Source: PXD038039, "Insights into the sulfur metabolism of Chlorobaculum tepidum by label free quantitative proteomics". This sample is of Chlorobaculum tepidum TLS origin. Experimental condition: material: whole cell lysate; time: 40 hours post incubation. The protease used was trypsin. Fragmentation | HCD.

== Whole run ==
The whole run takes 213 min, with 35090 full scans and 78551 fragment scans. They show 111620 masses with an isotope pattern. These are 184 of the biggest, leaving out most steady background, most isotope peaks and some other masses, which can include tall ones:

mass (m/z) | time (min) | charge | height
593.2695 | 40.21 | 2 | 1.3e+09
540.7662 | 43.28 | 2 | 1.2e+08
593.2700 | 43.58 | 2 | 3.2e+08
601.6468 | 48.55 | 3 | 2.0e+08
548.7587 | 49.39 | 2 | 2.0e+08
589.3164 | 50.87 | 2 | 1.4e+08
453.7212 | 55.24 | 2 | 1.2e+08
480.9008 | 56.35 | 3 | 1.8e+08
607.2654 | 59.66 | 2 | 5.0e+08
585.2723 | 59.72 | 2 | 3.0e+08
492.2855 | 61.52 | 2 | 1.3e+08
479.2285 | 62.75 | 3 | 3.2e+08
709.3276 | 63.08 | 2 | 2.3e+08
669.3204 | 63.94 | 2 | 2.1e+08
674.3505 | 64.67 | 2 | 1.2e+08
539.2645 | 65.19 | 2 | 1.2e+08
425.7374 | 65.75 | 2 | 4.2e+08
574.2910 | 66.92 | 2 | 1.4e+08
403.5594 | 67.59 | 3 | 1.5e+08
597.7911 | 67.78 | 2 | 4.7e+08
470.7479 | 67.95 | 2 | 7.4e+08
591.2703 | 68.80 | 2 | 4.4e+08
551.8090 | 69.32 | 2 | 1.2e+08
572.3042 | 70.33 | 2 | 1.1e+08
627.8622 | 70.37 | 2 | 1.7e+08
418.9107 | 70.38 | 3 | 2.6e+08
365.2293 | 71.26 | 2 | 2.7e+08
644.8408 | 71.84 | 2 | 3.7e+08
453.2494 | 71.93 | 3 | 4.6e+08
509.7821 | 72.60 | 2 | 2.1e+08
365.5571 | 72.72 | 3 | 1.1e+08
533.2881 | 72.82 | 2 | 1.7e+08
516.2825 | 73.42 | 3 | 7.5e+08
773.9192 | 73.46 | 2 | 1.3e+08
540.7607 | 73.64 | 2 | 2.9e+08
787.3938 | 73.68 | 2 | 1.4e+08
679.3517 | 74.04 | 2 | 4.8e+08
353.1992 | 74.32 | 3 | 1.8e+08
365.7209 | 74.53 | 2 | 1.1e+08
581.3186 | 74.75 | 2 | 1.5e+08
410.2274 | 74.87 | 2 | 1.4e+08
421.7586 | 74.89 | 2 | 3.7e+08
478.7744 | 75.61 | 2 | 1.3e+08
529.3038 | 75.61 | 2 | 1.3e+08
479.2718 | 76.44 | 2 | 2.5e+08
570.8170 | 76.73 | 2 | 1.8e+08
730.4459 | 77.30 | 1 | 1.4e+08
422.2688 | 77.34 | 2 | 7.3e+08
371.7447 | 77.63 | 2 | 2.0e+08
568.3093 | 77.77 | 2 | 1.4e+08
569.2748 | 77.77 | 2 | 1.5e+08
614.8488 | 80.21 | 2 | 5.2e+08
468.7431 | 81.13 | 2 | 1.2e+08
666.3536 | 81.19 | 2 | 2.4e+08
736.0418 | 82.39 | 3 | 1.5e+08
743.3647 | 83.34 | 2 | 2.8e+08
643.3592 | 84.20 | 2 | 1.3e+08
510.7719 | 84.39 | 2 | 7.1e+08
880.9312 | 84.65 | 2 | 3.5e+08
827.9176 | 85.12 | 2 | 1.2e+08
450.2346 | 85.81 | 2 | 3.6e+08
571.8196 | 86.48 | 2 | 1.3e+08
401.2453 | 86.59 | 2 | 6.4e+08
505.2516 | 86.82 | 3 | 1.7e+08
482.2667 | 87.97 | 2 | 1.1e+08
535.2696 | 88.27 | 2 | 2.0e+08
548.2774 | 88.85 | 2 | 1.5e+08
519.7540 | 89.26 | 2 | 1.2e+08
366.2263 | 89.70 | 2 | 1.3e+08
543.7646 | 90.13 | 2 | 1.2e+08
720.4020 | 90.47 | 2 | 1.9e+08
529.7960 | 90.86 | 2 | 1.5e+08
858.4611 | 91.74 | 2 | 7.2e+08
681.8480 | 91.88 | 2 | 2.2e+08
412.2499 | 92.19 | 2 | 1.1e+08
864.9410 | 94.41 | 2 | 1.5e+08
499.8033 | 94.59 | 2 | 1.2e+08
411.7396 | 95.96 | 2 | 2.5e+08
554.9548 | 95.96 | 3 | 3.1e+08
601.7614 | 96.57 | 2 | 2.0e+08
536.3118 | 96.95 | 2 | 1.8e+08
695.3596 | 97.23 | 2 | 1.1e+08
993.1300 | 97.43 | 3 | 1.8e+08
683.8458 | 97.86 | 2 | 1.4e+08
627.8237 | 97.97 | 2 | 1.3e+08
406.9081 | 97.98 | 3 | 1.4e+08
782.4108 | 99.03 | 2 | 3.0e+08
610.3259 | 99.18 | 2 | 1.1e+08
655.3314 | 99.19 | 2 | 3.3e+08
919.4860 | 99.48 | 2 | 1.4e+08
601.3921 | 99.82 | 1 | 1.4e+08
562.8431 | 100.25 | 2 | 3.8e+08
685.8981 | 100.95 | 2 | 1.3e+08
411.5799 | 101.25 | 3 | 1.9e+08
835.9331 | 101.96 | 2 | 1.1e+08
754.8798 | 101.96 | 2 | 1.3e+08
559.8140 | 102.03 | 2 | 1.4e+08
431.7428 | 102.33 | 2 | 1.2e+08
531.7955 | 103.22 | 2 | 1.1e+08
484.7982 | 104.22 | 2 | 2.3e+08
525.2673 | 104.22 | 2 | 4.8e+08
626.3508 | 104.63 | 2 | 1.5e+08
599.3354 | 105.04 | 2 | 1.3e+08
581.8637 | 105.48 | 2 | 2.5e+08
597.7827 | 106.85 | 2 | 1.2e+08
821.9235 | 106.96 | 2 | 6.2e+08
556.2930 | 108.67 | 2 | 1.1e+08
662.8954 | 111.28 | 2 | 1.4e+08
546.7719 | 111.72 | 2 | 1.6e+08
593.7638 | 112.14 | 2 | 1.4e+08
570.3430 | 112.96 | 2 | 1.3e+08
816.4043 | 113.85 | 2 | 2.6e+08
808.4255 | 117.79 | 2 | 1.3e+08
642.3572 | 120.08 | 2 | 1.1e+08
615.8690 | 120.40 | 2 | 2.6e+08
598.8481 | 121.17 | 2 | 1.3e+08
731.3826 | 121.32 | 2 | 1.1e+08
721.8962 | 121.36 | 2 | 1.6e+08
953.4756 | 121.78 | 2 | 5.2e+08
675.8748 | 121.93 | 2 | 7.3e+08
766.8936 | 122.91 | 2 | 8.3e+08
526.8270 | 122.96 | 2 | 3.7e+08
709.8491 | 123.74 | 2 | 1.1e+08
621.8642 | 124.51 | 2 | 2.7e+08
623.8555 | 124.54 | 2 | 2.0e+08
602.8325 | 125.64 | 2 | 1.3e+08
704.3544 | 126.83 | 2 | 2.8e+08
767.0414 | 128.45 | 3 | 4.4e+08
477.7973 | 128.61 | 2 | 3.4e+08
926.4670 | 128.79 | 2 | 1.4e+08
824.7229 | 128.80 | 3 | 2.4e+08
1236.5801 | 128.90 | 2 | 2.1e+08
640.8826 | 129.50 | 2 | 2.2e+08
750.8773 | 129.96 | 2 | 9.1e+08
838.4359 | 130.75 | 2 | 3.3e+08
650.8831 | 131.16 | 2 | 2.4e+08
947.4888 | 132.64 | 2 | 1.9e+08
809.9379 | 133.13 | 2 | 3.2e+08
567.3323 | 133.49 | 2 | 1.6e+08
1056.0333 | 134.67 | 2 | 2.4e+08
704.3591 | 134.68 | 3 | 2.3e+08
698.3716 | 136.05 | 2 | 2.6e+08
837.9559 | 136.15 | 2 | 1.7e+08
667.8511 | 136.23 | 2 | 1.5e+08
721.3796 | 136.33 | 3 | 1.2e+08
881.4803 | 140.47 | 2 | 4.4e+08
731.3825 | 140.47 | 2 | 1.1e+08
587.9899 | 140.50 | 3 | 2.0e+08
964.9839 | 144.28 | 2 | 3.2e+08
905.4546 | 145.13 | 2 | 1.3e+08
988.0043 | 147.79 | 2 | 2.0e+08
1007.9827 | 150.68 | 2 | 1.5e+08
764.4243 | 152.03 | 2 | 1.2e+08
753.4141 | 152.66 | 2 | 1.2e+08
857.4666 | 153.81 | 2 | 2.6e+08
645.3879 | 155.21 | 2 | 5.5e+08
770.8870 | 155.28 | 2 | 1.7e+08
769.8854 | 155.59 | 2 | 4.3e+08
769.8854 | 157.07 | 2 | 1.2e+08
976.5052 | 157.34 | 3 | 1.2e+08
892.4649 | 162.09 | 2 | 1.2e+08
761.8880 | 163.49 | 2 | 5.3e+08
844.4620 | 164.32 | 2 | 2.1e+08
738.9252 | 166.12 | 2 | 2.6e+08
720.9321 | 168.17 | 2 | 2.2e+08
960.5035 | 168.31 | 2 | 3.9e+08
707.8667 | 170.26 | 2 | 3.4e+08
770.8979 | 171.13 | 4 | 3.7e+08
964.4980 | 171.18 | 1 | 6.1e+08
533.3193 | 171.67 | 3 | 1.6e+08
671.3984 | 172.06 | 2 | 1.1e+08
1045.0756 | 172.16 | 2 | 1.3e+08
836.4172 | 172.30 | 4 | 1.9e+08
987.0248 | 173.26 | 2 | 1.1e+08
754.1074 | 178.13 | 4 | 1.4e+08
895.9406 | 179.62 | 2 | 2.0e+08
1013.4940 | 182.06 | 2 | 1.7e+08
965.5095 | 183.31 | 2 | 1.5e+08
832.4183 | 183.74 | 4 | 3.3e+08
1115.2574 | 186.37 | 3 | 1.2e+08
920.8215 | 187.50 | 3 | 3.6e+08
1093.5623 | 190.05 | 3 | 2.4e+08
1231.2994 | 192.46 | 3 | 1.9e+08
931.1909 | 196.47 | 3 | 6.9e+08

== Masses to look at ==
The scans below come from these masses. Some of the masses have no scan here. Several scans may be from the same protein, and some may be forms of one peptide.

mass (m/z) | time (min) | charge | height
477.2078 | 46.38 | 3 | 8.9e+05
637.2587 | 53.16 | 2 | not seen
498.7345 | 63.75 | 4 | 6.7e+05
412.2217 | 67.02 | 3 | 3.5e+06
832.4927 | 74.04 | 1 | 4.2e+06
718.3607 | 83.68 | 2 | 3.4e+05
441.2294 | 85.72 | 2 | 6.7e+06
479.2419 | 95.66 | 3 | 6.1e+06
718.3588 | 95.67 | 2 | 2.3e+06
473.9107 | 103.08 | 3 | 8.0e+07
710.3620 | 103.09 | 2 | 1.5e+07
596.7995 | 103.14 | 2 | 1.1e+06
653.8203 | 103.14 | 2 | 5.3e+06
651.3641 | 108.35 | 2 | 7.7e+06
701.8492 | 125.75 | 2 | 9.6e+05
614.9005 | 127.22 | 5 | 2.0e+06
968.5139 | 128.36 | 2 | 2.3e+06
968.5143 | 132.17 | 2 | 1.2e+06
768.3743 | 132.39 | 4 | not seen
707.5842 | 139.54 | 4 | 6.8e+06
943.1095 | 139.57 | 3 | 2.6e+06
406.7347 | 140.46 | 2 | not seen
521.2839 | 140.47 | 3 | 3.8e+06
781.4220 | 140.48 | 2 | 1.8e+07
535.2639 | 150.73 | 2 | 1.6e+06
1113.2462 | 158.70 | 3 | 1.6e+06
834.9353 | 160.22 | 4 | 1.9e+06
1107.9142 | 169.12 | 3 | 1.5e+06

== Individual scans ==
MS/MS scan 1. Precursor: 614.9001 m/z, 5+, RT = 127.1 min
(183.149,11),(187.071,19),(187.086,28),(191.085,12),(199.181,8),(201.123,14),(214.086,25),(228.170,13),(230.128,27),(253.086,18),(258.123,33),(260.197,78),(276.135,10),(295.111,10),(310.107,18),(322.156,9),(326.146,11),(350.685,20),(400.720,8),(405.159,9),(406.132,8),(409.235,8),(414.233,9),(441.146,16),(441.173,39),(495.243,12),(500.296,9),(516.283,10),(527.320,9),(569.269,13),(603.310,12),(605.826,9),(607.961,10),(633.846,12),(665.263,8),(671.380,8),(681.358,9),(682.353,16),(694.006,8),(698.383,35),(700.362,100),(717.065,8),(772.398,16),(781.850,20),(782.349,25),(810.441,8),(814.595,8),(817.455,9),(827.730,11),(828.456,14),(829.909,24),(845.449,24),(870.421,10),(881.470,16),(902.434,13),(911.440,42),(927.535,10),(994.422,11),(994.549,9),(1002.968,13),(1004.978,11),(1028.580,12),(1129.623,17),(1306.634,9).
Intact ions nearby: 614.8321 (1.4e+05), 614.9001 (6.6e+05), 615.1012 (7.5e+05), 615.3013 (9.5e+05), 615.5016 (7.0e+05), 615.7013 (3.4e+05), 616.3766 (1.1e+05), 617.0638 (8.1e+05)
Peak identities: y2 +IK = 260.197 | y6 = 603.310 | y7 +P = 700.362 | y7²⁺ = 350.685 | y8 +K = 828.456 | y9 +V = 927.535 | y10 +T = 1028.580 | y11 +T = 1129.623 | y12²⁺ +H = 633.846 | y14²⁺ +YN = 772.398 | y15²⁺ +D = 829.909 | y16²⁺ +Y = 911.440 | y16³⁺ = 607.961 | b2 +VK = 228.170 | b4 +GE = 414.233 | b5 +I = 527.320 | b7 +GN = 698.383 | b8 +F = 845.449 | y7-H2O = 682.353 | y8-H2O = 810.441 | y16-H2O²⁺ = 902.434 | b7-NH3 = 681.358 | a8 = 817.455 | int. GE = 187.071 | int. TV = 201.123 | int. AW-CO = 230.128 | int. AW = 258.123 | int. FM(ox) = 295.111 | int. PGGN = 326.146 | int. M(ox)AW = 405.159 | int. PGGND = 441.173
Sequence: VKGEIGNFM(ox)AWYDYNHTTVKPGGNDIK (very strong)

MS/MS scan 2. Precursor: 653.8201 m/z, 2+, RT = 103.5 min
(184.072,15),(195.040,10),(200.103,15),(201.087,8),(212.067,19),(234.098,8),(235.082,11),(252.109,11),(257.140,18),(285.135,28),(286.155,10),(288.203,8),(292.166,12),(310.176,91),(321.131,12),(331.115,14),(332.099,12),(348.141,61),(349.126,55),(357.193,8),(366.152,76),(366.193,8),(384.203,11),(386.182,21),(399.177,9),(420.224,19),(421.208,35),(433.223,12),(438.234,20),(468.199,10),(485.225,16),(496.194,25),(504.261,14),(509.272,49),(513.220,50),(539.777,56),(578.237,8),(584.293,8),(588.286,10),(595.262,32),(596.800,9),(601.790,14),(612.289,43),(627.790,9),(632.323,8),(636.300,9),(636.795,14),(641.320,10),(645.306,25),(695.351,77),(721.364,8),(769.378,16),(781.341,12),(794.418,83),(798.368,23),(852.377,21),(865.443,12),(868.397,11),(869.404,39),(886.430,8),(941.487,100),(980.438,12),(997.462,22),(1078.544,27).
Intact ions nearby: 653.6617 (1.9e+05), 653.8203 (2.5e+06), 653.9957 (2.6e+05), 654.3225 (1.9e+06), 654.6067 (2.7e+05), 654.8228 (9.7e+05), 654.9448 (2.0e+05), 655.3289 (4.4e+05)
Peak identities: y2 +YK = 310.176 | y3 +Q = 438.234 | y4 +A = 509.272 | y5 +W = 695.351 | y6 +V = 794.418 | y7 +F = 941.487 | y8 +H = 1078.544 | y8²⁺ = 539.777 | y9²⁺ +N = 596.800 | b3 +NNH = 366.152 | b4 +F = 513.220 | b5 +V = 612.289 | b6 +W = 798.368 | b7 +A = 869.404 | b8 +Q = 997.462 | y2-H2O = 292.166 | y3-H2O = 420.224 | y3-NH3 = 421.208 | y9-NH3²⁺ = 588.286 | b2-NH3 = 212.067 | b3-H2O = 348.141 | b3-NH3 = 349.126 | b4-NH3 = 496.194 | b5-NH3 = 595.262 | b6-NH3 = 781.341 | b7-NH3 = 852.377 | b8-NH3 = 980.438 | a4 = 485.225 | a5 = 584.293 | precursor-NH3²⁺ = 645.306 | int. AQ = 200.103 | int. NH = 252.109 | int. HF-CO = 257.140 | int. HF = 285.135 | int. VW = 286.155 | int. VWA = 357.193 | int. HFV = 384.203 | int. WAQ = 386.182 | int. NHF = 399.177 | int. FVW = 433.223 | int. FVWA = 504.261
Sequence: NNHFVWAQYK (very strong)

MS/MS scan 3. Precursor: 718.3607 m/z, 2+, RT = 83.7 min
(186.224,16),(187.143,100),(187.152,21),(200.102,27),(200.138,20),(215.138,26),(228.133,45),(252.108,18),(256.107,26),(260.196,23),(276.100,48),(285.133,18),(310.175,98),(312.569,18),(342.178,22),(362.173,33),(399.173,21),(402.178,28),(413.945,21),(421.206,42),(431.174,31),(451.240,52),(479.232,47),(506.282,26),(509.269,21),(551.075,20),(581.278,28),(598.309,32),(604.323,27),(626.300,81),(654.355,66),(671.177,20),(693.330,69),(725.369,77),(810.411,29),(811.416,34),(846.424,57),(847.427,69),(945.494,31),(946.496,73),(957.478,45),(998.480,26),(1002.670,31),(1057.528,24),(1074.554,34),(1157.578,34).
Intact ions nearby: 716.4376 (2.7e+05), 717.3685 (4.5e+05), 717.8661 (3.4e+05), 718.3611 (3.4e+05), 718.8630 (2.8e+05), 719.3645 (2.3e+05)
Against scan 2, the neutral mass is about 129.08 Da heavier. Recurring here: that scan's y2 and y4. Moved by the same mass: that scan's b7 to 998.480 (b8 here).
Peak identities: y2 +YK = 310.175 | y4 +AQ = 509.269 | y6 +VW(ox) = 810.411 | y7 +F = 957.478 | b2 +LN = 228.133 | b3 +N = 342.178 | b4 +H = 479.232 | b5 +F = 626.300 | b6 +V = 725.369 | b8 +W(ox)A = 998.480 | y3-NH3 = 421.206 | a2 = 200.138 | a4 = 451.240 | a5 = 598.309 | int. NHF = 399.173 | int. W(ox)AQ = 402.178
Sequence: LNNHFVW(ox)AQYK (strong)

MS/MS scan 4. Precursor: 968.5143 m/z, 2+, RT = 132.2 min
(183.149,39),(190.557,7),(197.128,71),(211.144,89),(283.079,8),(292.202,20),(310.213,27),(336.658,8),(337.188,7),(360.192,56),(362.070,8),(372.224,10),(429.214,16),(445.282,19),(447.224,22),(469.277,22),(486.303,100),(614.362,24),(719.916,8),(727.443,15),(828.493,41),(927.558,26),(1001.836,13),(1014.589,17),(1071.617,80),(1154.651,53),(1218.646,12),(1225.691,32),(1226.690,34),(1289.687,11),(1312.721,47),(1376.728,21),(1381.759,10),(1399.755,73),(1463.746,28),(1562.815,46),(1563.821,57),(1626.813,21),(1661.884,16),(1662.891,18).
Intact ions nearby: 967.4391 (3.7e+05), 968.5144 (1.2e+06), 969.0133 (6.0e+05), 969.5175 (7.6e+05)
Peak identities: y4 = 486.303 | y5 +Q = 614.362 | y6 +L = 727.443 | y7 +T = 828.493 | y8 +V = 927.558 | y9 +S = 1014.589 | y10 +G = 1071.617 | y11 +M(ox) = 1218.646 | y12 +A = 1289.687 | y13 +S = 1376.728 | y14 +S = 1463.746 | y15 +Y = 1626.813 | b2 +IP = 211.144 | b3 +V = 310.213 | y3-NH3 = 372.224 | y4-NH3 = 469.277 | y11-CH4SO = 1154.651 | y12-CH4SO = 1225.691 | y13-CH4SO = 1312.721 | y14-CH4SO = 1399.755 | y15-CH4SO = 1562.815 | y16-CH4SO = 1661.884 | b3-H2O = 292.202 | a2 = 183.149 | int. PV = 197.128 | int. PVY = 360.192 | int. PVYS = 447.224 | y12-CH4SO 13C = 1226.690 | y15-CH4SO 13C = 1563.821 | y16-CH4SO 13C = 1662.891
Sequence: IPVYSSAM(ox)GSVTLQPTLR (very strong)

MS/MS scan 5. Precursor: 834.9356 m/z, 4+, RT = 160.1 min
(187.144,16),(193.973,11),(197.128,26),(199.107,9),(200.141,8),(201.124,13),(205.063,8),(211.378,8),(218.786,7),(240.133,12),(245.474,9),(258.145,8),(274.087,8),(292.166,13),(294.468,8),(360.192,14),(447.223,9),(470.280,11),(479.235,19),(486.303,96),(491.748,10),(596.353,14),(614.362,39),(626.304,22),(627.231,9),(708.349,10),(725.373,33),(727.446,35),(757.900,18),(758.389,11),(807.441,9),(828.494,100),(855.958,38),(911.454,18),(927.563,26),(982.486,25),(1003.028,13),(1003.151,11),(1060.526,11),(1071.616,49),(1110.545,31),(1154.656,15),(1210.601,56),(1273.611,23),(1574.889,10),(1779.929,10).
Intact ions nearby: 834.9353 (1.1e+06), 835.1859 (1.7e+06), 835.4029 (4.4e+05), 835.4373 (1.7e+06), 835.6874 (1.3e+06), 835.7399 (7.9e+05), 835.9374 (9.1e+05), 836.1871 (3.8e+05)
Against scan 4, the neutral mass is about 1400.70 Da heavier. The peaks in common include scan 4's y4, y5, y6, y7, y8 and y10.
Peak identities: y4 = 486.303 | y5 +Q = 614.362 | y6 +L = 727.446 | y7 +T = 828.494 | y8 +V = 927.563 | y10 +GS = 1071.616 | b4 = 479.235 | b5 +F = 626.304 | b6 +V = 725.373 | b7 +W = 911.454 | b8 +A = 982.486 | b8²⁺ = 491.748 | b9 +Q = 1110.545 | b10 +Y = 1273.611 | b12²⁺ +KI = 757.900 | b14²⁺ +PV = 855.958 | y5-H2O = 596.353 | y11-CH4SO = 1154.656 | b6-NH3 = 708.349 | b7-H2O²⁺ = 447.223 | a2 = 200.141 | int. PV = 197.128 | int. PT = 199.107 | int. VT = 201.124 | int. M(ox)G = 205.063 | int. YK = 292.166 | int. PVY = 360.192
Sequence: LNNHFVWAQYKIPVYSSAM(ox)GSVTLQPTLR (very strong)

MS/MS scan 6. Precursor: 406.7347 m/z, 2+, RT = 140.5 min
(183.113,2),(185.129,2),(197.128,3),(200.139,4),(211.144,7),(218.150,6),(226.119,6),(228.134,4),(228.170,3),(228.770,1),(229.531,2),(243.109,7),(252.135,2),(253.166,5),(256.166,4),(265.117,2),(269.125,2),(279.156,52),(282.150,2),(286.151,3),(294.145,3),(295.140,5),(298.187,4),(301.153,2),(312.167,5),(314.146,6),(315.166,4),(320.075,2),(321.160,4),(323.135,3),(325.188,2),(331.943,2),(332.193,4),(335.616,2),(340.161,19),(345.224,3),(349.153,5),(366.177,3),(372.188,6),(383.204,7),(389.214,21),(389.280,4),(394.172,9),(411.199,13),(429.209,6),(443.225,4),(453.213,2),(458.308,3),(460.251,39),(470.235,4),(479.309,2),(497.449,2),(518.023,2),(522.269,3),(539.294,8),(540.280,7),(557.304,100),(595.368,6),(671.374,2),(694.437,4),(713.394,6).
Peak identities: y2 +AK = 218.150 | y3 +N = 332.193 | y4 +G = 389.214 | y5 +A = 460.251 | y6 +P = 557.304 | y6²⁺ = 279.156 | y8 +GV = 713.394 | b3 +VGV = 256.166 | y2-H2O = 200.139 | y3-NH3 = 315.166 | y4-NH3 = 372.188 | y5-NH3 = 443.225 | y6-NH3 = 540.280 | a3 = 228.170 | int. VP = 197.128 | int. PAG = 226.119 | int. AGN = 243.109 | int. AGNA = 314.146 | int. GVPA = 325.188 | int. PAGN = 340.161 | int. PAGNA = 411.199
Sequence: VGVPAGNAK (very strong)

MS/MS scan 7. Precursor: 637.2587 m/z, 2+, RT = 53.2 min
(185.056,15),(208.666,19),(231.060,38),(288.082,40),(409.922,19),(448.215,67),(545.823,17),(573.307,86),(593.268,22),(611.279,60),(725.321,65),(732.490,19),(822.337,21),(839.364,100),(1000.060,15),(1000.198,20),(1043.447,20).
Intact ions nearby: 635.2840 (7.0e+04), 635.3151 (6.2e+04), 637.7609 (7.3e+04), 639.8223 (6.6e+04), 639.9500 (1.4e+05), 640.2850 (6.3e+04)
Peak identities: y4 = 448.215 | y5 +Y = 611.279 | y6 +N = 725.321 | y7 +N = 839.364 | y9 +GF = 1043.447 | b2 +DD = 231.060 | b3 +G = 288.082 | y5-H2O = 593.268 | y7-NH3 = 822.337
Sequence: DDGFNNYSGER (very strong)

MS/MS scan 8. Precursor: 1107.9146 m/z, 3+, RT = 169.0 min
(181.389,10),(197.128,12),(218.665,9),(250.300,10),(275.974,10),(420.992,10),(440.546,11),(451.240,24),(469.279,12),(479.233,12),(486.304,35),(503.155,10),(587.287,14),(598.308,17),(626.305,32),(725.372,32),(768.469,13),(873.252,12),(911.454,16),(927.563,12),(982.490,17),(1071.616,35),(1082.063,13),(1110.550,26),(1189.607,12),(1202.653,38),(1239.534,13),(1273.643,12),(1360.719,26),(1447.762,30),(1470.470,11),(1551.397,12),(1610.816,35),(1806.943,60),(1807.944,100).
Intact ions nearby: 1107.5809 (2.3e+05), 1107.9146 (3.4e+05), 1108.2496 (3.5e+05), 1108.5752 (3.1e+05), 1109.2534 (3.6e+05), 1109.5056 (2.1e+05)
Peak identities: y4 = 486.304 | y8 = 927.563 | y10 +GS = 1071.616 | y11 +M = 1202.653 | y13 +SA = 1360.719 | y14 +S = 1447.762 | y15 +Y = 1610.816 | y17 +PV = 1806.943 | b4 = 479.233 | b5 +F = 626.305 | b6 +V = 725.372 | b7 +W = 911.454 | b8 +A = 982.490 | b9 +Q = 1110.550 | y4-NH3 = 469.279 | a4 = 451.240 | a5 = 598.308 | int. PV = 197.128 | y17 13C = 1807.944
Sequence: LNNHFVWAQYKIPVYSSAMGSVTLQPTLR picked at isotope +1 (very strong)

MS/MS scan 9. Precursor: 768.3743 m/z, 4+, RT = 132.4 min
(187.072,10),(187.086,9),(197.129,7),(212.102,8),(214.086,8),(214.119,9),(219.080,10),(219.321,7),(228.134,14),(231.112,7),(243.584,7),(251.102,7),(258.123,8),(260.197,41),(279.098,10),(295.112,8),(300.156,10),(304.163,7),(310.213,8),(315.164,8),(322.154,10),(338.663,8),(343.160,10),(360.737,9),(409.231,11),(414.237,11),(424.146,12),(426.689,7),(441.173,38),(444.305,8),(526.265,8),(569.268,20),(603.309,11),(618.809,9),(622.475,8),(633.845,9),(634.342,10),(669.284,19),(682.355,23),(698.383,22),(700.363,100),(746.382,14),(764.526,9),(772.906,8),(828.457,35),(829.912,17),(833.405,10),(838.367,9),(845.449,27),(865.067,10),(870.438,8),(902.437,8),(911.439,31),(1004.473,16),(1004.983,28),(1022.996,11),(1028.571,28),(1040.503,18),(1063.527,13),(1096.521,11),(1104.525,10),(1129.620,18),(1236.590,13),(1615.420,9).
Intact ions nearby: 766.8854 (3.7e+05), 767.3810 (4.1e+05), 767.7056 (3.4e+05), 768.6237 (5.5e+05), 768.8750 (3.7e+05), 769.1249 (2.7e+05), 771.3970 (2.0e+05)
The same neutral mass as scan 1, in a different charge state, but 5 min later. Recurring here: that scan's y6, y7, y8, y10, y11, y12²⁺, y15²⁺ and y16²⁺.
Peak identities: y2 +IK = 260.197 | y6 = 603.309 | y7 +P = 700.363 | y8 +K = 828.457 | y10 +TV = 1028.571 | y11 +T = 1129.620 | y12²⁺ +H = 633.845 | y15²⁺ +DYN = 829.912 | y16²⁺ +Y = 911.439 | y17²⁺ +W = 1004.473 | b4 = 414.237 | b7 +IGN = 698.383 | b8 +F = 845.449 | b10 +M(ox)A = 1063.527 | y7-H2O = 682.355 | y16-H2O²⁺ = 902.437 | y19-H2O²⁺ = 1104.525 | int. GE = 187.072 | int. PGG = 212.102 | int. M(ox)A = 219.080 | int. YD-CO = 251.102 | int. AW = 258.123 | int. YD = 279.098 | int. FM(ox) = 295.112 | int. GEI = 300.156 | int. KGE = 315.164 | int. NDI = 343.160 | int. PGGND = 441.173 | y12²⁺ 13C = 634.342 | y17²⁺ 13C = 1004.983
Sequence: VKGEIGNFM(ox)AWYDYNHTTVKPGGNDIK (very strong)

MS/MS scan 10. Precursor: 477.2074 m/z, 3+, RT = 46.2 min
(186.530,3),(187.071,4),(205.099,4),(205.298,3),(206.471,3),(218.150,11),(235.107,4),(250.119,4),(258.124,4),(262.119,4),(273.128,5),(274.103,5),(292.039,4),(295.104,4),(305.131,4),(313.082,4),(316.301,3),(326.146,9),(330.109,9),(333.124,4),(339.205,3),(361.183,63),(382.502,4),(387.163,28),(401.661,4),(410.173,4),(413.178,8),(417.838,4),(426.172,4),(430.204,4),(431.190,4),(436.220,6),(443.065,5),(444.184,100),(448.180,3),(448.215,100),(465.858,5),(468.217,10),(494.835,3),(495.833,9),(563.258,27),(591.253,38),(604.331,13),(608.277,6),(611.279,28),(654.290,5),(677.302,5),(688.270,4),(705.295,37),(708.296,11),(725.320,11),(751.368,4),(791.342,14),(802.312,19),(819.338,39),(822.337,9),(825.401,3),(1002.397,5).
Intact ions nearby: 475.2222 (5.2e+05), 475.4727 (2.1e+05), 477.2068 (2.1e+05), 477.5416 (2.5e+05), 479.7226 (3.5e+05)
Relative to scan 7, this peptide measures about 156.10 Da heavier. The peaks in common include scan 7's y4, y5 and y6. Shifted by that mass: that scan's b2 to 387.163 (b3 here), b3 to 444.184 (b4 here).
Peak identities: y3 +GER = 361.183 | y4 +S = 448.215 | y5 +Y = 611.279 | y6 +N = 725.320 | b3 +RDD = 387.163 | b4 +G = 444.184 | b5 +F = 591.253 | b6 +N = 705.295 | b7 +N = 819.338 | b7²⁺ = 410.173 | y4-H2O = 430.204 | y4-NH3 = 431.190 | y6-NH3 = 708.296 | y7-NH3 = 822.337 | b4-H2O = 426.172 | b6-NH3 = 688.270 | b7-NH3 = 802.312 | b7-NH3²⁺ = 401.661 | a5 = 563.258 | a6 = 677.302 | a7 = 791.342 | int. GE = 187.071 | int. GF = 205.099 | int. FN = 262.119 | int. SGE = 274.103
Sequence: RDDGFNNYSGER (very strong)

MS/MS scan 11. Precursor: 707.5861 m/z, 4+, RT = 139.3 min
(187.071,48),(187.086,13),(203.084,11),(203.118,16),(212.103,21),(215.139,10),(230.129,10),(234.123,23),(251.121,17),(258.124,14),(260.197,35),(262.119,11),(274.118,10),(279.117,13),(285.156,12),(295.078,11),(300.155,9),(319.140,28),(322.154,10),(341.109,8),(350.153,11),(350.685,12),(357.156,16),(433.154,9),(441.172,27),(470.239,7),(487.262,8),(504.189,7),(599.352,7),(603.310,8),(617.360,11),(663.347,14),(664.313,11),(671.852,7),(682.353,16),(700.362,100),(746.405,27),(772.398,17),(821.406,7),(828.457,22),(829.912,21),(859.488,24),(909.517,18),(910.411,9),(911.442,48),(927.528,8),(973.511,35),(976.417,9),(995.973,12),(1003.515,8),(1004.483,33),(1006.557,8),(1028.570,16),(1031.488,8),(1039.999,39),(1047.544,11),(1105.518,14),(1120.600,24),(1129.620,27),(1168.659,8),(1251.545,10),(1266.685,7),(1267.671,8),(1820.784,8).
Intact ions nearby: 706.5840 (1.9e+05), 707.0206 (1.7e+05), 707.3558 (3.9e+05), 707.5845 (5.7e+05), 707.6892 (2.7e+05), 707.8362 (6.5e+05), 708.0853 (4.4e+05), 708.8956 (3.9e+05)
Relative to scan 1, this peptide measures about 243.15 Da lighter. Shared peaks include that scan's y7²⁺, y8, y9, y10, y11, y14²⁺, y15²⁺ and y16²⁺.
Peak identities: y2 +IK = 260.197 | y6 = 603.310 | y7 +P = 700.362 | y7²⁺ = 350.685 | y8 +K = 828.457 | y9 +V = 927.528 | y10 +T = 1028.570 | y11 +T = 1129.620 | y12 +H = 1266.685 | y14²⁺ +YN = 772.398 | y15²⁺ +D = 829.912 | y16²⁺ +Y = 911.442 | y17²⁺ +W = 1004.483 | y18²⁺ +A = 1039.999 | y19²⁺ +M = 1105.518 | b2 +GE = 187.071 | b3 +I = 300.155 | y7-H2O = 682.353 | y9-H2O = 909.517 | y17-NH3²⁺ = 995.973 | y18-NH3²⁺ = 1031.488 | int. MA = 203.084 | int. PGG = 212.103 | int. AW-CO = 230.129 | int. NF-CO = 234.123 | int. FM-CO = 251.121 | int. AW = 258.124 | int. NF = 262.119 | int. FM = 279.117 | int. IGN = 285.156 | int. GNF = 319.140 | int. FMA = 350.153 | int. PGGND = 441.172
Sequence: GEIGNFMAWYDYNHTTVKPGGNDIK (very strong)

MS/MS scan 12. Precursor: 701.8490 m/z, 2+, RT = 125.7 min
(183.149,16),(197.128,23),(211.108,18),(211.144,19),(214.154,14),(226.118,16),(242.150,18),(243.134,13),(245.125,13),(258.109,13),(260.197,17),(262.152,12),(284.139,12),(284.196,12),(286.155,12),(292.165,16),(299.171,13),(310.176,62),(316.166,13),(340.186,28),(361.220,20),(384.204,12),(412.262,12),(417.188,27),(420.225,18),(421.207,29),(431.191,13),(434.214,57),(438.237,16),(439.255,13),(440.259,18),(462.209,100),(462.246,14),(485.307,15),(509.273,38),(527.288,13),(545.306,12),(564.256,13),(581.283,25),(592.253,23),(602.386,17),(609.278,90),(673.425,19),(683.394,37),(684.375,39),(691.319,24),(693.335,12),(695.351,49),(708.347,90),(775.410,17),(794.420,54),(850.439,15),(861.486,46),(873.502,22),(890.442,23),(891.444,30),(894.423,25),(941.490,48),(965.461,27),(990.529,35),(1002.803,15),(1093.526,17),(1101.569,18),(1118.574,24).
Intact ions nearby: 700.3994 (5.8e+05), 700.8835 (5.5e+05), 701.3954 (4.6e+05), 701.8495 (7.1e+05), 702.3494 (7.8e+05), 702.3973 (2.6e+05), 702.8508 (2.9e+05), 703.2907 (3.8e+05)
Against scan 3, this peptide measures about 33.02 Da lighter. The peaks in common include that scan's y2 and y4. Shifted by that mass: scan 3's b8 to 965.461.
Peak identities: y2 +YK = 310.176 | y3 +Q = 438.237 | y4 +A = 509.273 | y5 +W = 695.351 | y6 +V = 794.420 | y7 +F = 941.490 | b2 +LN(-nh3) = 211.108 | b4 +NH = 462.209 | b5 +F = 609.278 | b6 +V = 708.347 | b7 +W = 894.423 | b8 +A = 965.461 | b9 +Q = 1093.526 | y2-H2O = 292.165 | y3-H2O = 420.225 | y3-NH3 = 421.207 | b5-NH3 = 592.253 | b6-NH3 = 691.319 | a4 = 434.214 | a5 = 581.283 | precursor-NH3²⁺ = 693.335 | int. VW = 286.155 | int. HFV = 384.204
Sequence: LN(-nh3)NHFVWAQYK (weak); LNN(-nh3)HFVWAQYK (very weak)
The site of the modification is ambiguous.

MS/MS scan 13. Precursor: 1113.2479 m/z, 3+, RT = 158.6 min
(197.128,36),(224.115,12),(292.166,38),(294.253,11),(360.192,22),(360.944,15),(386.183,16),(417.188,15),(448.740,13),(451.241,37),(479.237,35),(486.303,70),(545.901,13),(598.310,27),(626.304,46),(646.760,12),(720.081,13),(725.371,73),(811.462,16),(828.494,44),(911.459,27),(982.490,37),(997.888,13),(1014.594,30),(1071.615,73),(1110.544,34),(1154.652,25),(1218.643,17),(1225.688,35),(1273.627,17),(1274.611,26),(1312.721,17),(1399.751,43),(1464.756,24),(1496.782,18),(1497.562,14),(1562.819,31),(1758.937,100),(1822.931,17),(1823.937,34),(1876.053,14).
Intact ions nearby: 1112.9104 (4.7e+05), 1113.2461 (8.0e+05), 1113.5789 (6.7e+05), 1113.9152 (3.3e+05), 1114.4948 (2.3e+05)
Peak identities: y4 = 486.303 | y7 +TLQ = 828.494 | y9 +SV = 1014.594 | y10 +G = 1071.615 | y11 +M(ox) = 1218.643 | y17 = 1822.931 | b4 = 479.237 | b5 +F = 626.304 | b6 +V = 725.371 | b7 +W = 911.459 | b8 +A = 982.490 | b9 +Q = 1110.544 | y7-NH3 = 811.462 | y11-CH4SO = 1154.652 | y12-CH4SO = 1225.688 | y13-CH4SO = 1312.721 | y14-CH4SO = 1399.751 | y15-CH4SO = 1562.819 | y17-CH4SO = 1758.937 | b12-H2O = 1496.782 | a4 = 451.241 | a5 = 598.310 | int. PV = 197.128 | int. YK = 292.166 | int. PVY = 360.192 | int. WAQ = 386.183 | y17 13C = 1823.937
Sequence: LNNHFVWAQYKIPVYSSAM(ox)GSVTLQPTLR picked at isotope +1 (strong)

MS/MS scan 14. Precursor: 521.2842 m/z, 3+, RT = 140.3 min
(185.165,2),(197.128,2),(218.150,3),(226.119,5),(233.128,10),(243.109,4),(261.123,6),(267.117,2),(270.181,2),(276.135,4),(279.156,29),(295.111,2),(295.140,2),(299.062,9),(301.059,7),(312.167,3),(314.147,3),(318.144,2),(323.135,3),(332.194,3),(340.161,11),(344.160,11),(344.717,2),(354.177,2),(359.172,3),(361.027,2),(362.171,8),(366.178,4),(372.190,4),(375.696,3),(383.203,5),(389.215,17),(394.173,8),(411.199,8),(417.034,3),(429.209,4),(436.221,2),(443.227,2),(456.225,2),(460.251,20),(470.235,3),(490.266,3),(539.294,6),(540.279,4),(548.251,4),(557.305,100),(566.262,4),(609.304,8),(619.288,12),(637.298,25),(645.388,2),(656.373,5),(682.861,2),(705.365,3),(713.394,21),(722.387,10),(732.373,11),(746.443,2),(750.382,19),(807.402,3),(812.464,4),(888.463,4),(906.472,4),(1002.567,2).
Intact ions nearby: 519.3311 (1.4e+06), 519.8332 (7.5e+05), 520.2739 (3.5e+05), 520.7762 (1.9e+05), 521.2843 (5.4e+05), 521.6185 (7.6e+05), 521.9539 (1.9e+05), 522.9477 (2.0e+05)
Relative to scan 6, this peptide measures about 749.38 Da heavier. Shared peaks include scan 6's y2, y3, y4, y5, y6, y6²⁺ and y8.
Peak identities: y2 +AK = 218.150 | y3 +N = 332.194 | y4 +G = 389.215 | y5 +A = 460.251 | y6 +P = 557.305 | y6²⁺ = 279.156 | y7 +V = 656.373 | y8 +G = 713.394 | y9 +V = 812.464 | b2 +PY = 261.123 | b3 +T = 362.171 | b5 +FG = 566.262 | b6 +A = 637.298 | b7 +L = 750.382 | b9 +VG = 906.472 | y4-NH3 = 372.190 | y5-NH3 = 443.227 | y6-NH3 = 540.279 | b3-H2O = 344.160 | b5-H2O = 548.251 | b6-H2O = 619.288 | b7-H2O = 732.373 | b9-H2O = 888.463 | a2 = 233.128 | a6 = 609.304 | a7 = 722.387 | int. VP = 197.128 | int. PAG = 226.119 | int. AGN = 243.109 | int. LVG = 270.181 | int. FGA = 276.135 | int. AGNA = 314.147 | int. PAGN = 340.161 | int. PAGNA = 411.199
Sequence: PYTFGALVGVPAGNAK (very strong)

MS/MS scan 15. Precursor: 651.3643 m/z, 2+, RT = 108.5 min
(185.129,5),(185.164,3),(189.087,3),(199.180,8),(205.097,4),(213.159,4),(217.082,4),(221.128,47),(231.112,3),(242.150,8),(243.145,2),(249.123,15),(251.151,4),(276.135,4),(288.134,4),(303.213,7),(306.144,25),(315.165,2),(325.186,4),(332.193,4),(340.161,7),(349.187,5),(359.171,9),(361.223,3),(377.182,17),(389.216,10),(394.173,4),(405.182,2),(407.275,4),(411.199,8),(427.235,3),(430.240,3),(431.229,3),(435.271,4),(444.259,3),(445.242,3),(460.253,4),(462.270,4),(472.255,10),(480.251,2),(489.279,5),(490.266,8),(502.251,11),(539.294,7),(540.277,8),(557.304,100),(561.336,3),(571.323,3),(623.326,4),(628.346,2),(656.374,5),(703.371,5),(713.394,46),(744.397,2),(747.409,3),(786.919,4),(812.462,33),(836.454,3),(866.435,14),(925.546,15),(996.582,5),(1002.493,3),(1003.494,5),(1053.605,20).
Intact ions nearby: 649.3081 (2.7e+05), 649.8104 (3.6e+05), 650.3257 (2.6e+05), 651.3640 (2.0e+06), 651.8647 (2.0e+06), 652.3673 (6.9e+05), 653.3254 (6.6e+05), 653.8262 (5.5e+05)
Relative to scan 14, this peptide measures about 260.12 Da lighter. Recurring here: that scan's y3, y4, y5, y6, y7, y8 and y9. Moved by the same mass: that scan's b5 to 306.144 (b3 here), b6 to 377.182 (b4 here), b7 to 490.266 (b5 here).
Peak identities: y3 +NAK = 332.193 | y4 +G = 389.216 | y5 +A = 460.253 | y6 +P = 557.304 | y7 +V = 656.374 | y8 +G = 713.394 | y9 +V = 812.462 | y10 +L = 925.546 | y11 +A = 996.582 | y12 +G = 1053.605 | b2 +TF = 249.123 | b3 +G = 306.144 | b4 +A = 377.182 | b5 +L = 490.266 | y3-NH3 = 315.165 | y6-NH3 = 540.277 | b2-H2O = 231.112 | b3-H2O = 288.134 | b4-H2O = 359.171 | b5-H2O = 472.255 | b6-H2O = 571.323 | b7-H2O = 628.346 | a2 = 221.128 | a4 = 349.187 | a5 = 462.270 | int. AL = 185.129 | int. LV-CO = 185.164 | int. FG = 205.097 | int. LV = 213.159 | int. GAL = 242.150 | int. FGA = 276.135 | int. GVPA = 325.186 | int. PAGN = 340.161 | int. PAGNA = 411.199
Sequence: TFGALVGVPAGNAK (very strong)

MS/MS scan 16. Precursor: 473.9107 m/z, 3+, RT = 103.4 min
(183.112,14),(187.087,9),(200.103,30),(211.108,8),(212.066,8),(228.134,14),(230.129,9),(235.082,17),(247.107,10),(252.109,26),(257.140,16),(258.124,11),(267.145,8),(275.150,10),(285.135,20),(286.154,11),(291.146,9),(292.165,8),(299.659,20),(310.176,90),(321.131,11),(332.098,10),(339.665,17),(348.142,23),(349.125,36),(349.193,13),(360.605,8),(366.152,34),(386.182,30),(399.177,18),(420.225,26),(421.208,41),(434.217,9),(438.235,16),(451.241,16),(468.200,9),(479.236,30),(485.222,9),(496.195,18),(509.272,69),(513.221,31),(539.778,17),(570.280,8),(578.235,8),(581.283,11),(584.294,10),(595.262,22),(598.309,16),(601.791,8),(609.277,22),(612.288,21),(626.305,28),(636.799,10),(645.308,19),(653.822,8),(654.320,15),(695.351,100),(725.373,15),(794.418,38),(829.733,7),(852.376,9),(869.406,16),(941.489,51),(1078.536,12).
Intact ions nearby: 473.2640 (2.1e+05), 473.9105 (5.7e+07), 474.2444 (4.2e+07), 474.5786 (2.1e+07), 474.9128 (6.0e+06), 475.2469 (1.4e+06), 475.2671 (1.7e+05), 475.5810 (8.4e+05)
Relative to scan 3, the neutral mass is about 16.00 Da lighter. Shared peaks include scan 3's b2, b4, b5, b6, y2 and y4. Shifted by that mass: scan 3's y6 to 794.418, y7 to 941.489.
Peak identities: y2 +YK = 310.176 | y3 +Q = 438.235 | y4 +A = 509.272 | y5 +W = 695.351 | y6 +V = 794.418 | y7 +F = 941.489 | y8²⁺ +H = 539.778 | y10²⁺ +NN = 653.822 | b2 +LN = 228.134 | b4 +NH = 479.236 | b5 +F = 626.305 | b6 +V = 725.373 | y2-H2O = 292.165 | y3-H2O = 420.225 | y3-NH3 = 421.208 | y5-NH3²⁺ = 339.665 | y10-NH3²⁺ = 645.308 | b2-NH3 = 211.108 | b5-NH3 = 609.277 | a4 = 451.241 | a5 = 598.309 | int. AQ = 200.103 | int. WA-CO = 230.129 | int. NH = 252.109 | int. HF-CO = 257.140 | int. WA = 258.124 | int. HF = 285.135 | int. VW = 286.154 | int. NNH = 366.152 | int. WAQ = 386.182 | int. NHF = 399.177 | int. NNHF = 513.221 | int. HFVW = 570.280
Sequence: LNNHFVWAQYK (very strong)

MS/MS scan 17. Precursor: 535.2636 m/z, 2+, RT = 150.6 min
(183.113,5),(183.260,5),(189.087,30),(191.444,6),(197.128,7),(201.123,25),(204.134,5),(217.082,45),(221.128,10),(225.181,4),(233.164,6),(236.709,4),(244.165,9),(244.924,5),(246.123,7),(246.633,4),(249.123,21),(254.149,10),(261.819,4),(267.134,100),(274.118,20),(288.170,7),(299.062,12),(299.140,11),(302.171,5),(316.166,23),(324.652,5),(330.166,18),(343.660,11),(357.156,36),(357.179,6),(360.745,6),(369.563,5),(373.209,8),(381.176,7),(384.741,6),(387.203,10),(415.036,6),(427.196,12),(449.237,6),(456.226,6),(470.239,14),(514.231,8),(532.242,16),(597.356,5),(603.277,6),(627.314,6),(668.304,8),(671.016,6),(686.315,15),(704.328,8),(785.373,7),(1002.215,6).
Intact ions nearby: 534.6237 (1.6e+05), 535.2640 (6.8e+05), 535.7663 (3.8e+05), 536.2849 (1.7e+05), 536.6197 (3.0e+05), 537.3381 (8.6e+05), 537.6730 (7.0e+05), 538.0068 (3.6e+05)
Peak identities: y2 +TF = 267.134 | b2 +SE = 217.082 | b3 +L = 330.166 | b4 +W(ox) = 532.242 | b5 +A = 603.277 | b6 +T = 704.328 | y2-H2O = 249.123 | y4-H2O = 449.237 | b4-H2O = 514.231 | b6-H2O = 686.315 | a2 = 189.087 | a3 = 302.171 | int. TV-H2O = 183.113 | int. TV = 201.123 | int. W(ox)A-CO = 246.123 | int. W(ox)A = 274.118 | int. LW(ox)-CO = 288.170 | int. LW(ox) = 316.166 | int. ATVT = 373.209 | int. LW(ox)A = 387.203
Sequence: SELW(ox)ATVTF (strong)

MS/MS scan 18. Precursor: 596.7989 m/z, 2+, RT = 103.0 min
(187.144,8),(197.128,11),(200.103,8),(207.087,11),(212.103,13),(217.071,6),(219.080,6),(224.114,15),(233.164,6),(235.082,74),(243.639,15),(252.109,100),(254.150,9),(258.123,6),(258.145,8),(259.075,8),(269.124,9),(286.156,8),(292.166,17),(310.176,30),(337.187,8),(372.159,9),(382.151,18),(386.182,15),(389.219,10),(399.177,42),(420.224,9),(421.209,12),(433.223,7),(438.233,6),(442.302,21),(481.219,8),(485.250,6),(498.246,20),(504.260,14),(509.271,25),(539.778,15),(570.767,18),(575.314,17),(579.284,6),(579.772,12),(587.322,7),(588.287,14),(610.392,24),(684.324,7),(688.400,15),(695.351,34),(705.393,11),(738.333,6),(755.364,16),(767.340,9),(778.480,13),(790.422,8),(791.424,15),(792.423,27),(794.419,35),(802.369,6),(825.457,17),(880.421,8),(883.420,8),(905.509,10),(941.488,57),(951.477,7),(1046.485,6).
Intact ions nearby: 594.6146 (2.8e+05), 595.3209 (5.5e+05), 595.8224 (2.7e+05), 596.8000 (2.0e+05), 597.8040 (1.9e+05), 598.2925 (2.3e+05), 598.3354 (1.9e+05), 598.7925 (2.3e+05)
Against scan 2, this peptide measures about 114.04 Da lighter. The two peak together, so the shorter may have broken off the longer in the ion source. Shared peaks include that scan's y2, y3, y4, y5, y6, y7 and y8²⁺. Moved by the same mass: scan 2's b3 to 252.109 (b2 here), b4 to 399.177 (b3 here), b5 to 498.246 (b4 here), b6 to 684.324 (b5 here), b7 to 755.364 (b6 here).
Peak identities: y2 +YK = 310.176 | y3 +Q = 438.233 | y4 +A = 509.271 | y5 +W = 695.351 | y6 +V = 794.419 | y7 +F = 941.488 | y8²⁺ +H = 539.778 | b2 +NH = 252.109 | b3 +F = 399.177 | b4 +V = 498.246 | b5 +W = 684.324 | b6 +A = 755.364 | b7 +Q = 883.420 | b8 +Y = 1046.485 | y2-H2O = 292.166 | y3-H2O = 420.224 | y3-NH3 = 421.209 | b2-NH3 = 235.082 | b3-NH3 = 382.151 | b4-NH3 = 481.219 | b6-NH3 = 738.333 | a2 = 224.114 | precursor-NH3²⁺ = 588.287 | int. AQ = 200.103 | int. WA = 258.123 | int. VW = 286.156 | int. WAQ = 386.182 | int. FVW = 433.223 | int. VWAQ = 485.250 | int. FVWA = 504.260
Sequence: NHFVWAQYK (very strong)

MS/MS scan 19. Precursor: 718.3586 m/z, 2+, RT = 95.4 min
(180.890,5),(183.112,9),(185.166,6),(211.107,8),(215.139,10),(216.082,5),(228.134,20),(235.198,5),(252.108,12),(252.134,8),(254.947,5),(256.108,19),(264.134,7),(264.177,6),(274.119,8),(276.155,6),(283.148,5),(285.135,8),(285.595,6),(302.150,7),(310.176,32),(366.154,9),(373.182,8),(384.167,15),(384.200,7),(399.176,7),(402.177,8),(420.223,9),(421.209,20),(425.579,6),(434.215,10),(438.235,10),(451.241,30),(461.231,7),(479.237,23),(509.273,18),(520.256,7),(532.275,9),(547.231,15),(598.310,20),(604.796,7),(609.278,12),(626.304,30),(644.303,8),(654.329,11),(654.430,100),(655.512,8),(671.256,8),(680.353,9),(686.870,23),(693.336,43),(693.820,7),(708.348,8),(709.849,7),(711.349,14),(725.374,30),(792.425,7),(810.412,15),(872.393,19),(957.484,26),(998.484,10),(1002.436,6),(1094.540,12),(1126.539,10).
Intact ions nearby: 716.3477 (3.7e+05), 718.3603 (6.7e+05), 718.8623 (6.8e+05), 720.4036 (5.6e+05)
Same precursor as scan 3, but 12 min later. The peaks in common include that scan's b4, b5, b6, b8, y2, y4, y6 and y7.
Peak identities: y2 +YK = 310.176 | y3 +Q = 438.235 | y4 +A = 509.273 | y5 +W(ox) = 711.349 | y6 +V = 810.412 | y7 +F = 957.484 | y8 +H = 1094.540 | y9²⁺ +N = 604.796 | b2 +LN = 228.134 | b4 +NH = 479.237 | b5 +F = 626.304 | b6 +V = 725.374 | b8 +W(ox)A = 998.484 | b9 +Q = 1126.539 | y3-H2O = 420.223 | y3-NH3 = 421.209 | b2-NH3 = 211.107 | b5-NH3 = 609.278 | b6-NH3 = 708.348 | a4 = 451.241 | a5 = 598.310 | precursor-NH3²⁺ = 709.849 | int. NNH = 366.154 | int. HFV = 384.200 | int. NHF = 399.176 | int. W(ox)AQ = 402.177 | int. FVW(ox)A = 520.256
Sequence: LNNHFVW(ox)AQYK (strong)

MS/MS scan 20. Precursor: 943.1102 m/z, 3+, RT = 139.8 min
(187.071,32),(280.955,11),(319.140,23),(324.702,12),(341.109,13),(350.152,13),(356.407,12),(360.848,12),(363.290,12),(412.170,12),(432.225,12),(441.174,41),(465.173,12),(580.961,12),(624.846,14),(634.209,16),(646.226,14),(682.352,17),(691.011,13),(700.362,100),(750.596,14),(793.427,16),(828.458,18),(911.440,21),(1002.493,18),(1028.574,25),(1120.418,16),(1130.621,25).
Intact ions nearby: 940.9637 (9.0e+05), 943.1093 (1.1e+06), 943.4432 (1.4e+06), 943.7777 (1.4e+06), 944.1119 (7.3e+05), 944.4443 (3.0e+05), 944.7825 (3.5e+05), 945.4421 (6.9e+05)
The same neutral mass as scan 11, at another charge. The peaks in common include that scan's b2, y7, y8, y10 and y16²⁺.
Peak identities: y7 = 700.362 | y8 +K = 828.458 | y10 +TV = 1028.574 | y16²⁺ = 911.440 | b2 +GE = 187.071 | y7-H2O = 682.352 | int. GNF = 319.140 | int. WY = 350.152 | int. IGNF = 432.225 | int. PGGND = 441.174 | int. WYD = 465.173
Sequence: GEIGNFMAWYDYNHTTVKPGGNDIK (weak)

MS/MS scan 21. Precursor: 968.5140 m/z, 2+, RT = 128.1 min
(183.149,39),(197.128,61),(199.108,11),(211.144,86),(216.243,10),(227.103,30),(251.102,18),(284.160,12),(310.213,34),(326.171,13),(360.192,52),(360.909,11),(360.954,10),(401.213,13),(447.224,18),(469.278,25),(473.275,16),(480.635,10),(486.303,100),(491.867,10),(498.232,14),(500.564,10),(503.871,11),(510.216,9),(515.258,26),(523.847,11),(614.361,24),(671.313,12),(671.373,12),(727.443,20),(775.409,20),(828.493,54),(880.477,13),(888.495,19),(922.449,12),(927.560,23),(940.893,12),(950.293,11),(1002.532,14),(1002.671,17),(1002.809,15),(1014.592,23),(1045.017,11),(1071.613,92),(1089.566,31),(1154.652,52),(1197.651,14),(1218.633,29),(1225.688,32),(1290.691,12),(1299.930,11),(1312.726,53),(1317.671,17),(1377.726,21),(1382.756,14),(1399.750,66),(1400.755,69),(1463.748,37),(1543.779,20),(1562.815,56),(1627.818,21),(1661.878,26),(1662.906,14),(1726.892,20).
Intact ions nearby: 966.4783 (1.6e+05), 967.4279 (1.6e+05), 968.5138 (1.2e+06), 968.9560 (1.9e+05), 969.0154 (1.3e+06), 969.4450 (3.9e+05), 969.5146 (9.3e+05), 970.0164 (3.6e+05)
The same precursor as scan 4, but 4 min earlier. The peaks in common include scan 4's y4, y5, y6, y7, y8, y9, y10 and y14.
Peak identities: y4 = 486.303 | y5 +Q = 614.361 | y6 +L = 727.443 | y7 +T = 828.493 | y8 +V = 927.560 | y9 +S = 1014.592 | y10 +G = 1071.613 | y14 = 1463.748 | b2 +IP = 211.144 | b3 +V = 310.213 | b4 +Y = 473.275 | y4-NH3 = 469.278 | y11-CH4SO = 1154.652 | y12-CH4SO = 1225.688 | y13-CH4SO = 1312.726 | y14-CH4SO = 1399.750 | y15-CH4SO = 1562.815 | y16-CH4SO = 1661.878 | a2 = 183.149 | int. PVY = 360.192 | int. PVYS = 447.224 | y14-CH4SO 13C = 1400.755
Sequence: IPVYSSAM(ox)GSVTLQPTLR (very strong)
Apparently also in the isolation window: DYDPEVESNIFINPER [z=2] - y3 = 401.213 | y4 = 515.258 | y6 = 775.409 | y7 = 888.495 | y8 = 1002.532 | y9 = 1089.566 | y11 = 1317.671 | y13 = 1543.779

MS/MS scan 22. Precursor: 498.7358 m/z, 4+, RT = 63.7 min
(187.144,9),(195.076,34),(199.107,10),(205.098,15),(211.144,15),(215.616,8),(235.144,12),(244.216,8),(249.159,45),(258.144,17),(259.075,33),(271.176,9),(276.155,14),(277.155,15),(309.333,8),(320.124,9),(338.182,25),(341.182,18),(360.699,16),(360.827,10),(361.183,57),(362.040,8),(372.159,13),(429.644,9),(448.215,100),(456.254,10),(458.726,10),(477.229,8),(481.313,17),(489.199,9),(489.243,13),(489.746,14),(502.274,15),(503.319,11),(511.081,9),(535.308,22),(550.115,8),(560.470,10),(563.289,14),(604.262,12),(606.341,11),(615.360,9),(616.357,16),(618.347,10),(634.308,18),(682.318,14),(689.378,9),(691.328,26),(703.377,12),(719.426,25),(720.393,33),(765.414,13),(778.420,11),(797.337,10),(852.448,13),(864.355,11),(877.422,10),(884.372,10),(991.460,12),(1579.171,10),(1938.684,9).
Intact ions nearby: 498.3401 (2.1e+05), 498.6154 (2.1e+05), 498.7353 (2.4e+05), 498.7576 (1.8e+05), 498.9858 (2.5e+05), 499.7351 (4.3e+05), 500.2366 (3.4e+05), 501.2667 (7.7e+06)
Compared with scan 10, the neutral mass is about 562.31 Da heavier. The peaks in common include scan 10's y3 and y4. Shifted by that mass, divided by the ion's charge: scan 10's b7²⁺ to 691.328 (b12²⁺ here).
Peak identities: y3 +GER = 361.183 | y4 +S = 448.215 | b2 +YL = 277.155 | b6 = 719.426 | b11²⁺ = 634.308 | b12²⁺ +N = 691.328 | b12-H2O²⁺ = 682.318 | a2 = 249.159 | int. DGF = 320.124
Sequence: YLASKRDDGFNNYSGER (strong)

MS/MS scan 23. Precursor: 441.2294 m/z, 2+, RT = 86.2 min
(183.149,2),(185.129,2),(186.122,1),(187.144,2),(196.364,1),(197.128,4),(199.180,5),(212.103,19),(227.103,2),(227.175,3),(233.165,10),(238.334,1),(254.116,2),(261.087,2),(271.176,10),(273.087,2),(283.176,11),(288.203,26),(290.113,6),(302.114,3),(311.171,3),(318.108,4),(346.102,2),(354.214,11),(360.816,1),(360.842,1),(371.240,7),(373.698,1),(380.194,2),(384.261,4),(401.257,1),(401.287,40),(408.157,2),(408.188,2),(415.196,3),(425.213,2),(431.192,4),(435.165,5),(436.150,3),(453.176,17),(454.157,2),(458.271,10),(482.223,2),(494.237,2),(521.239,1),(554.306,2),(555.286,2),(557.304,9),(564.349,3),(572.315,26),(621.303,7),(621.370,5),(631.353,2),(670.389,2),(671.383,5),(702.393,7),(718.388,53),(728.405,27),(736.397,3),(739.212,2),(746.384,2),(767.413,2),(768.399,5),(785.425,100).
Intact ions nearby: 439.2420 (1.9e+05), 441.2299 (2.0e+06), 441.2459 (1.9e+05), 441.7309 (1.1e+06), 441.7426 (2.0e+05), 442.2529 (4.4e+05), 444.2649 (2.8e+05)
Peak identities: y2 +LR = 288.203 | y3 +L = 401.287 | y4 +Y = 564.349 | y5 +G = 621.370 | y6 +D(-h2o) = 718.388 | b2 +YD(-h2o) = 261.087 | b3 +G = 318.108 | y2-NH3 = 271.176 | y3-NH3 = 384.261 | a3 = 290.113 | int. D(-h2o)GYL = 431.192
Sequence: YD(-h2o)GYLLR (strong)

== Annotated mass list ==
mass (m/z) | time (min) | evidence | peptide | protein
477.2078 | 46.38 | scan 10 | RDDGFNNYSGER | Uncharacterized protein (Q8KBI3)
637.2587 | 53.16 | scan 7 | DDGFNNYSGER | Uncharacterized protein (Q8KBI3)
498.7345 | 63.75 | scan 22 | YLASKRDDGFNNYSGER | Uncharacterized protein (Q8KBI3)
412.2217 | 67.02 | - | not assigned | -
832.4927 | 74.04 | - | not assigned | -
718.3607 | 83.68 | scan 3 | LNNHFVW(ox)AQYK | Uncharacterized protein (Q8KBI3)
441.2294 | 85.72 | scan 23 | YD(-h2o)GYLLR | Uncharacterized protein (Q8KBI3)
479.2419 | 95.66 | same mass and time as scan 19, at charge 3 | LNNHFVW(ox)AQYK | Uncharacterized protein (Q8KBI3)
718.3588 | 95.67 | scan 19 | LNNHFVW(ox)AQYK | Uncharacterized protein (Q8KBI3)
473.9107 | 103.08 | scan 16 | LNNHFVWAQYK | Uncharacterized protein (Q8KBI3)
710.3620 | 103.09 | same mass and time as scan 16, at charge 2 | LNNHFVWAQYK | Uncharacterized protein (Q8KBI3)
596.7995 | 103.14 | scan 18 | NHFVWAQYK | Uncharacterized protein (Q8KBI3)
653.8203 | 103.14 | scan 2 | NNHFVWAQYK | Uncharacterized protein (Q8KBI3)
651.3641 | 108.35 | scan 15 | TFGALVGVPAGNAK | Uncharacterized protein (Q8KBI3)
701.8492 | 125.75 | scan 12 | LN(-nh3)NHFVWAQYK (uncertain) | Uncharacterized protein (Q8KBI3), if the peptide is right
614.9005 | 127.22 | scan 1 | VKGEIGNFM(ox)AWYDYNHTTVKPGGNDIK | Uncharacterized protein (Q8KBI3)
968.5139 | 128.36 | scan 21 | IPVYSSAM(ox)GSVTLQPTLR | Uncharacterized protein (Q8KBI3)
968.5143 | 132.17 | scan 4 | IPVYSSAM(ox)GSVTLQPTLR | Uncharacterized protein (Q8KBI3)
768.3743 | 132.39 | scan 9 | VKGEIGNFM(ox)AWYDYNHTTVKPGGNDIK | Uncharacterized protein (Q8KBI3)
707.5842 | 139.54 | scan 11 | GEIGNFMAWYDYNHTTVKPGGNDIK | Uncharacterized protein (Q8KBI3)
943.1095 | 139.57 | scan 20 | GEIGNFMAWYDYNHTTVKPGGNDIK (uncertain) | Uncharacterized protein (Q8KBI3), if the peptide is right
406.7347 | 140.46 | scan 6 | VGVPAGNAK | Uncharacterized protein (Q8KBI3)
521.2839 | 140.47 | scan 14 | PYTFGALVGVPAGNAK | Uncharacterized protein (Q8KBI3)
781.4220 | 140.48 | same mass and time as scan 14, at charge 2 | PYTFGALVGVPAGNAK | Uncharacterized protein (Q8KBI3)
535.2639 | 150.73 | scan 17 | SELW(ox)ATVTF | Uncharacterized protein (Q8KBI3)
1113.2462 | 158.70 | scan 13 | LNNHFVWAQYKIPVYSSAM(ox)GSVTLQPTLR picked at isotope +1 | Uncharacterized protein (Q8KBI3)
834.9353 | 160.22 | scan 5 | LNNHFVWAQYKIPVYSSAM(ox)GSVTLQPTLR | Uncharacterized protein (Q8KBI3)
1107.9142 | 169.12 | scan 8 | LNNHFVWAQYKIPVYSSAMGSVTLQPTLR picked at isotope +1 | Uncharacterized protein (Q8KBI3)

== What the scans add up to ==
- Scans 1, 2, 3, 4, 5, 6, 7, 8, 9, 10, 11, 13, 14, 15, 16, 17, 18, 19, 21, 22 and 23: 15 peptides of Uncharacterized protein (CT1804, Q8KBI3). These scans cover residues 258-273, 296-375 and 378-386 of its 386 residues. Scans 12 and 20 may belong here too.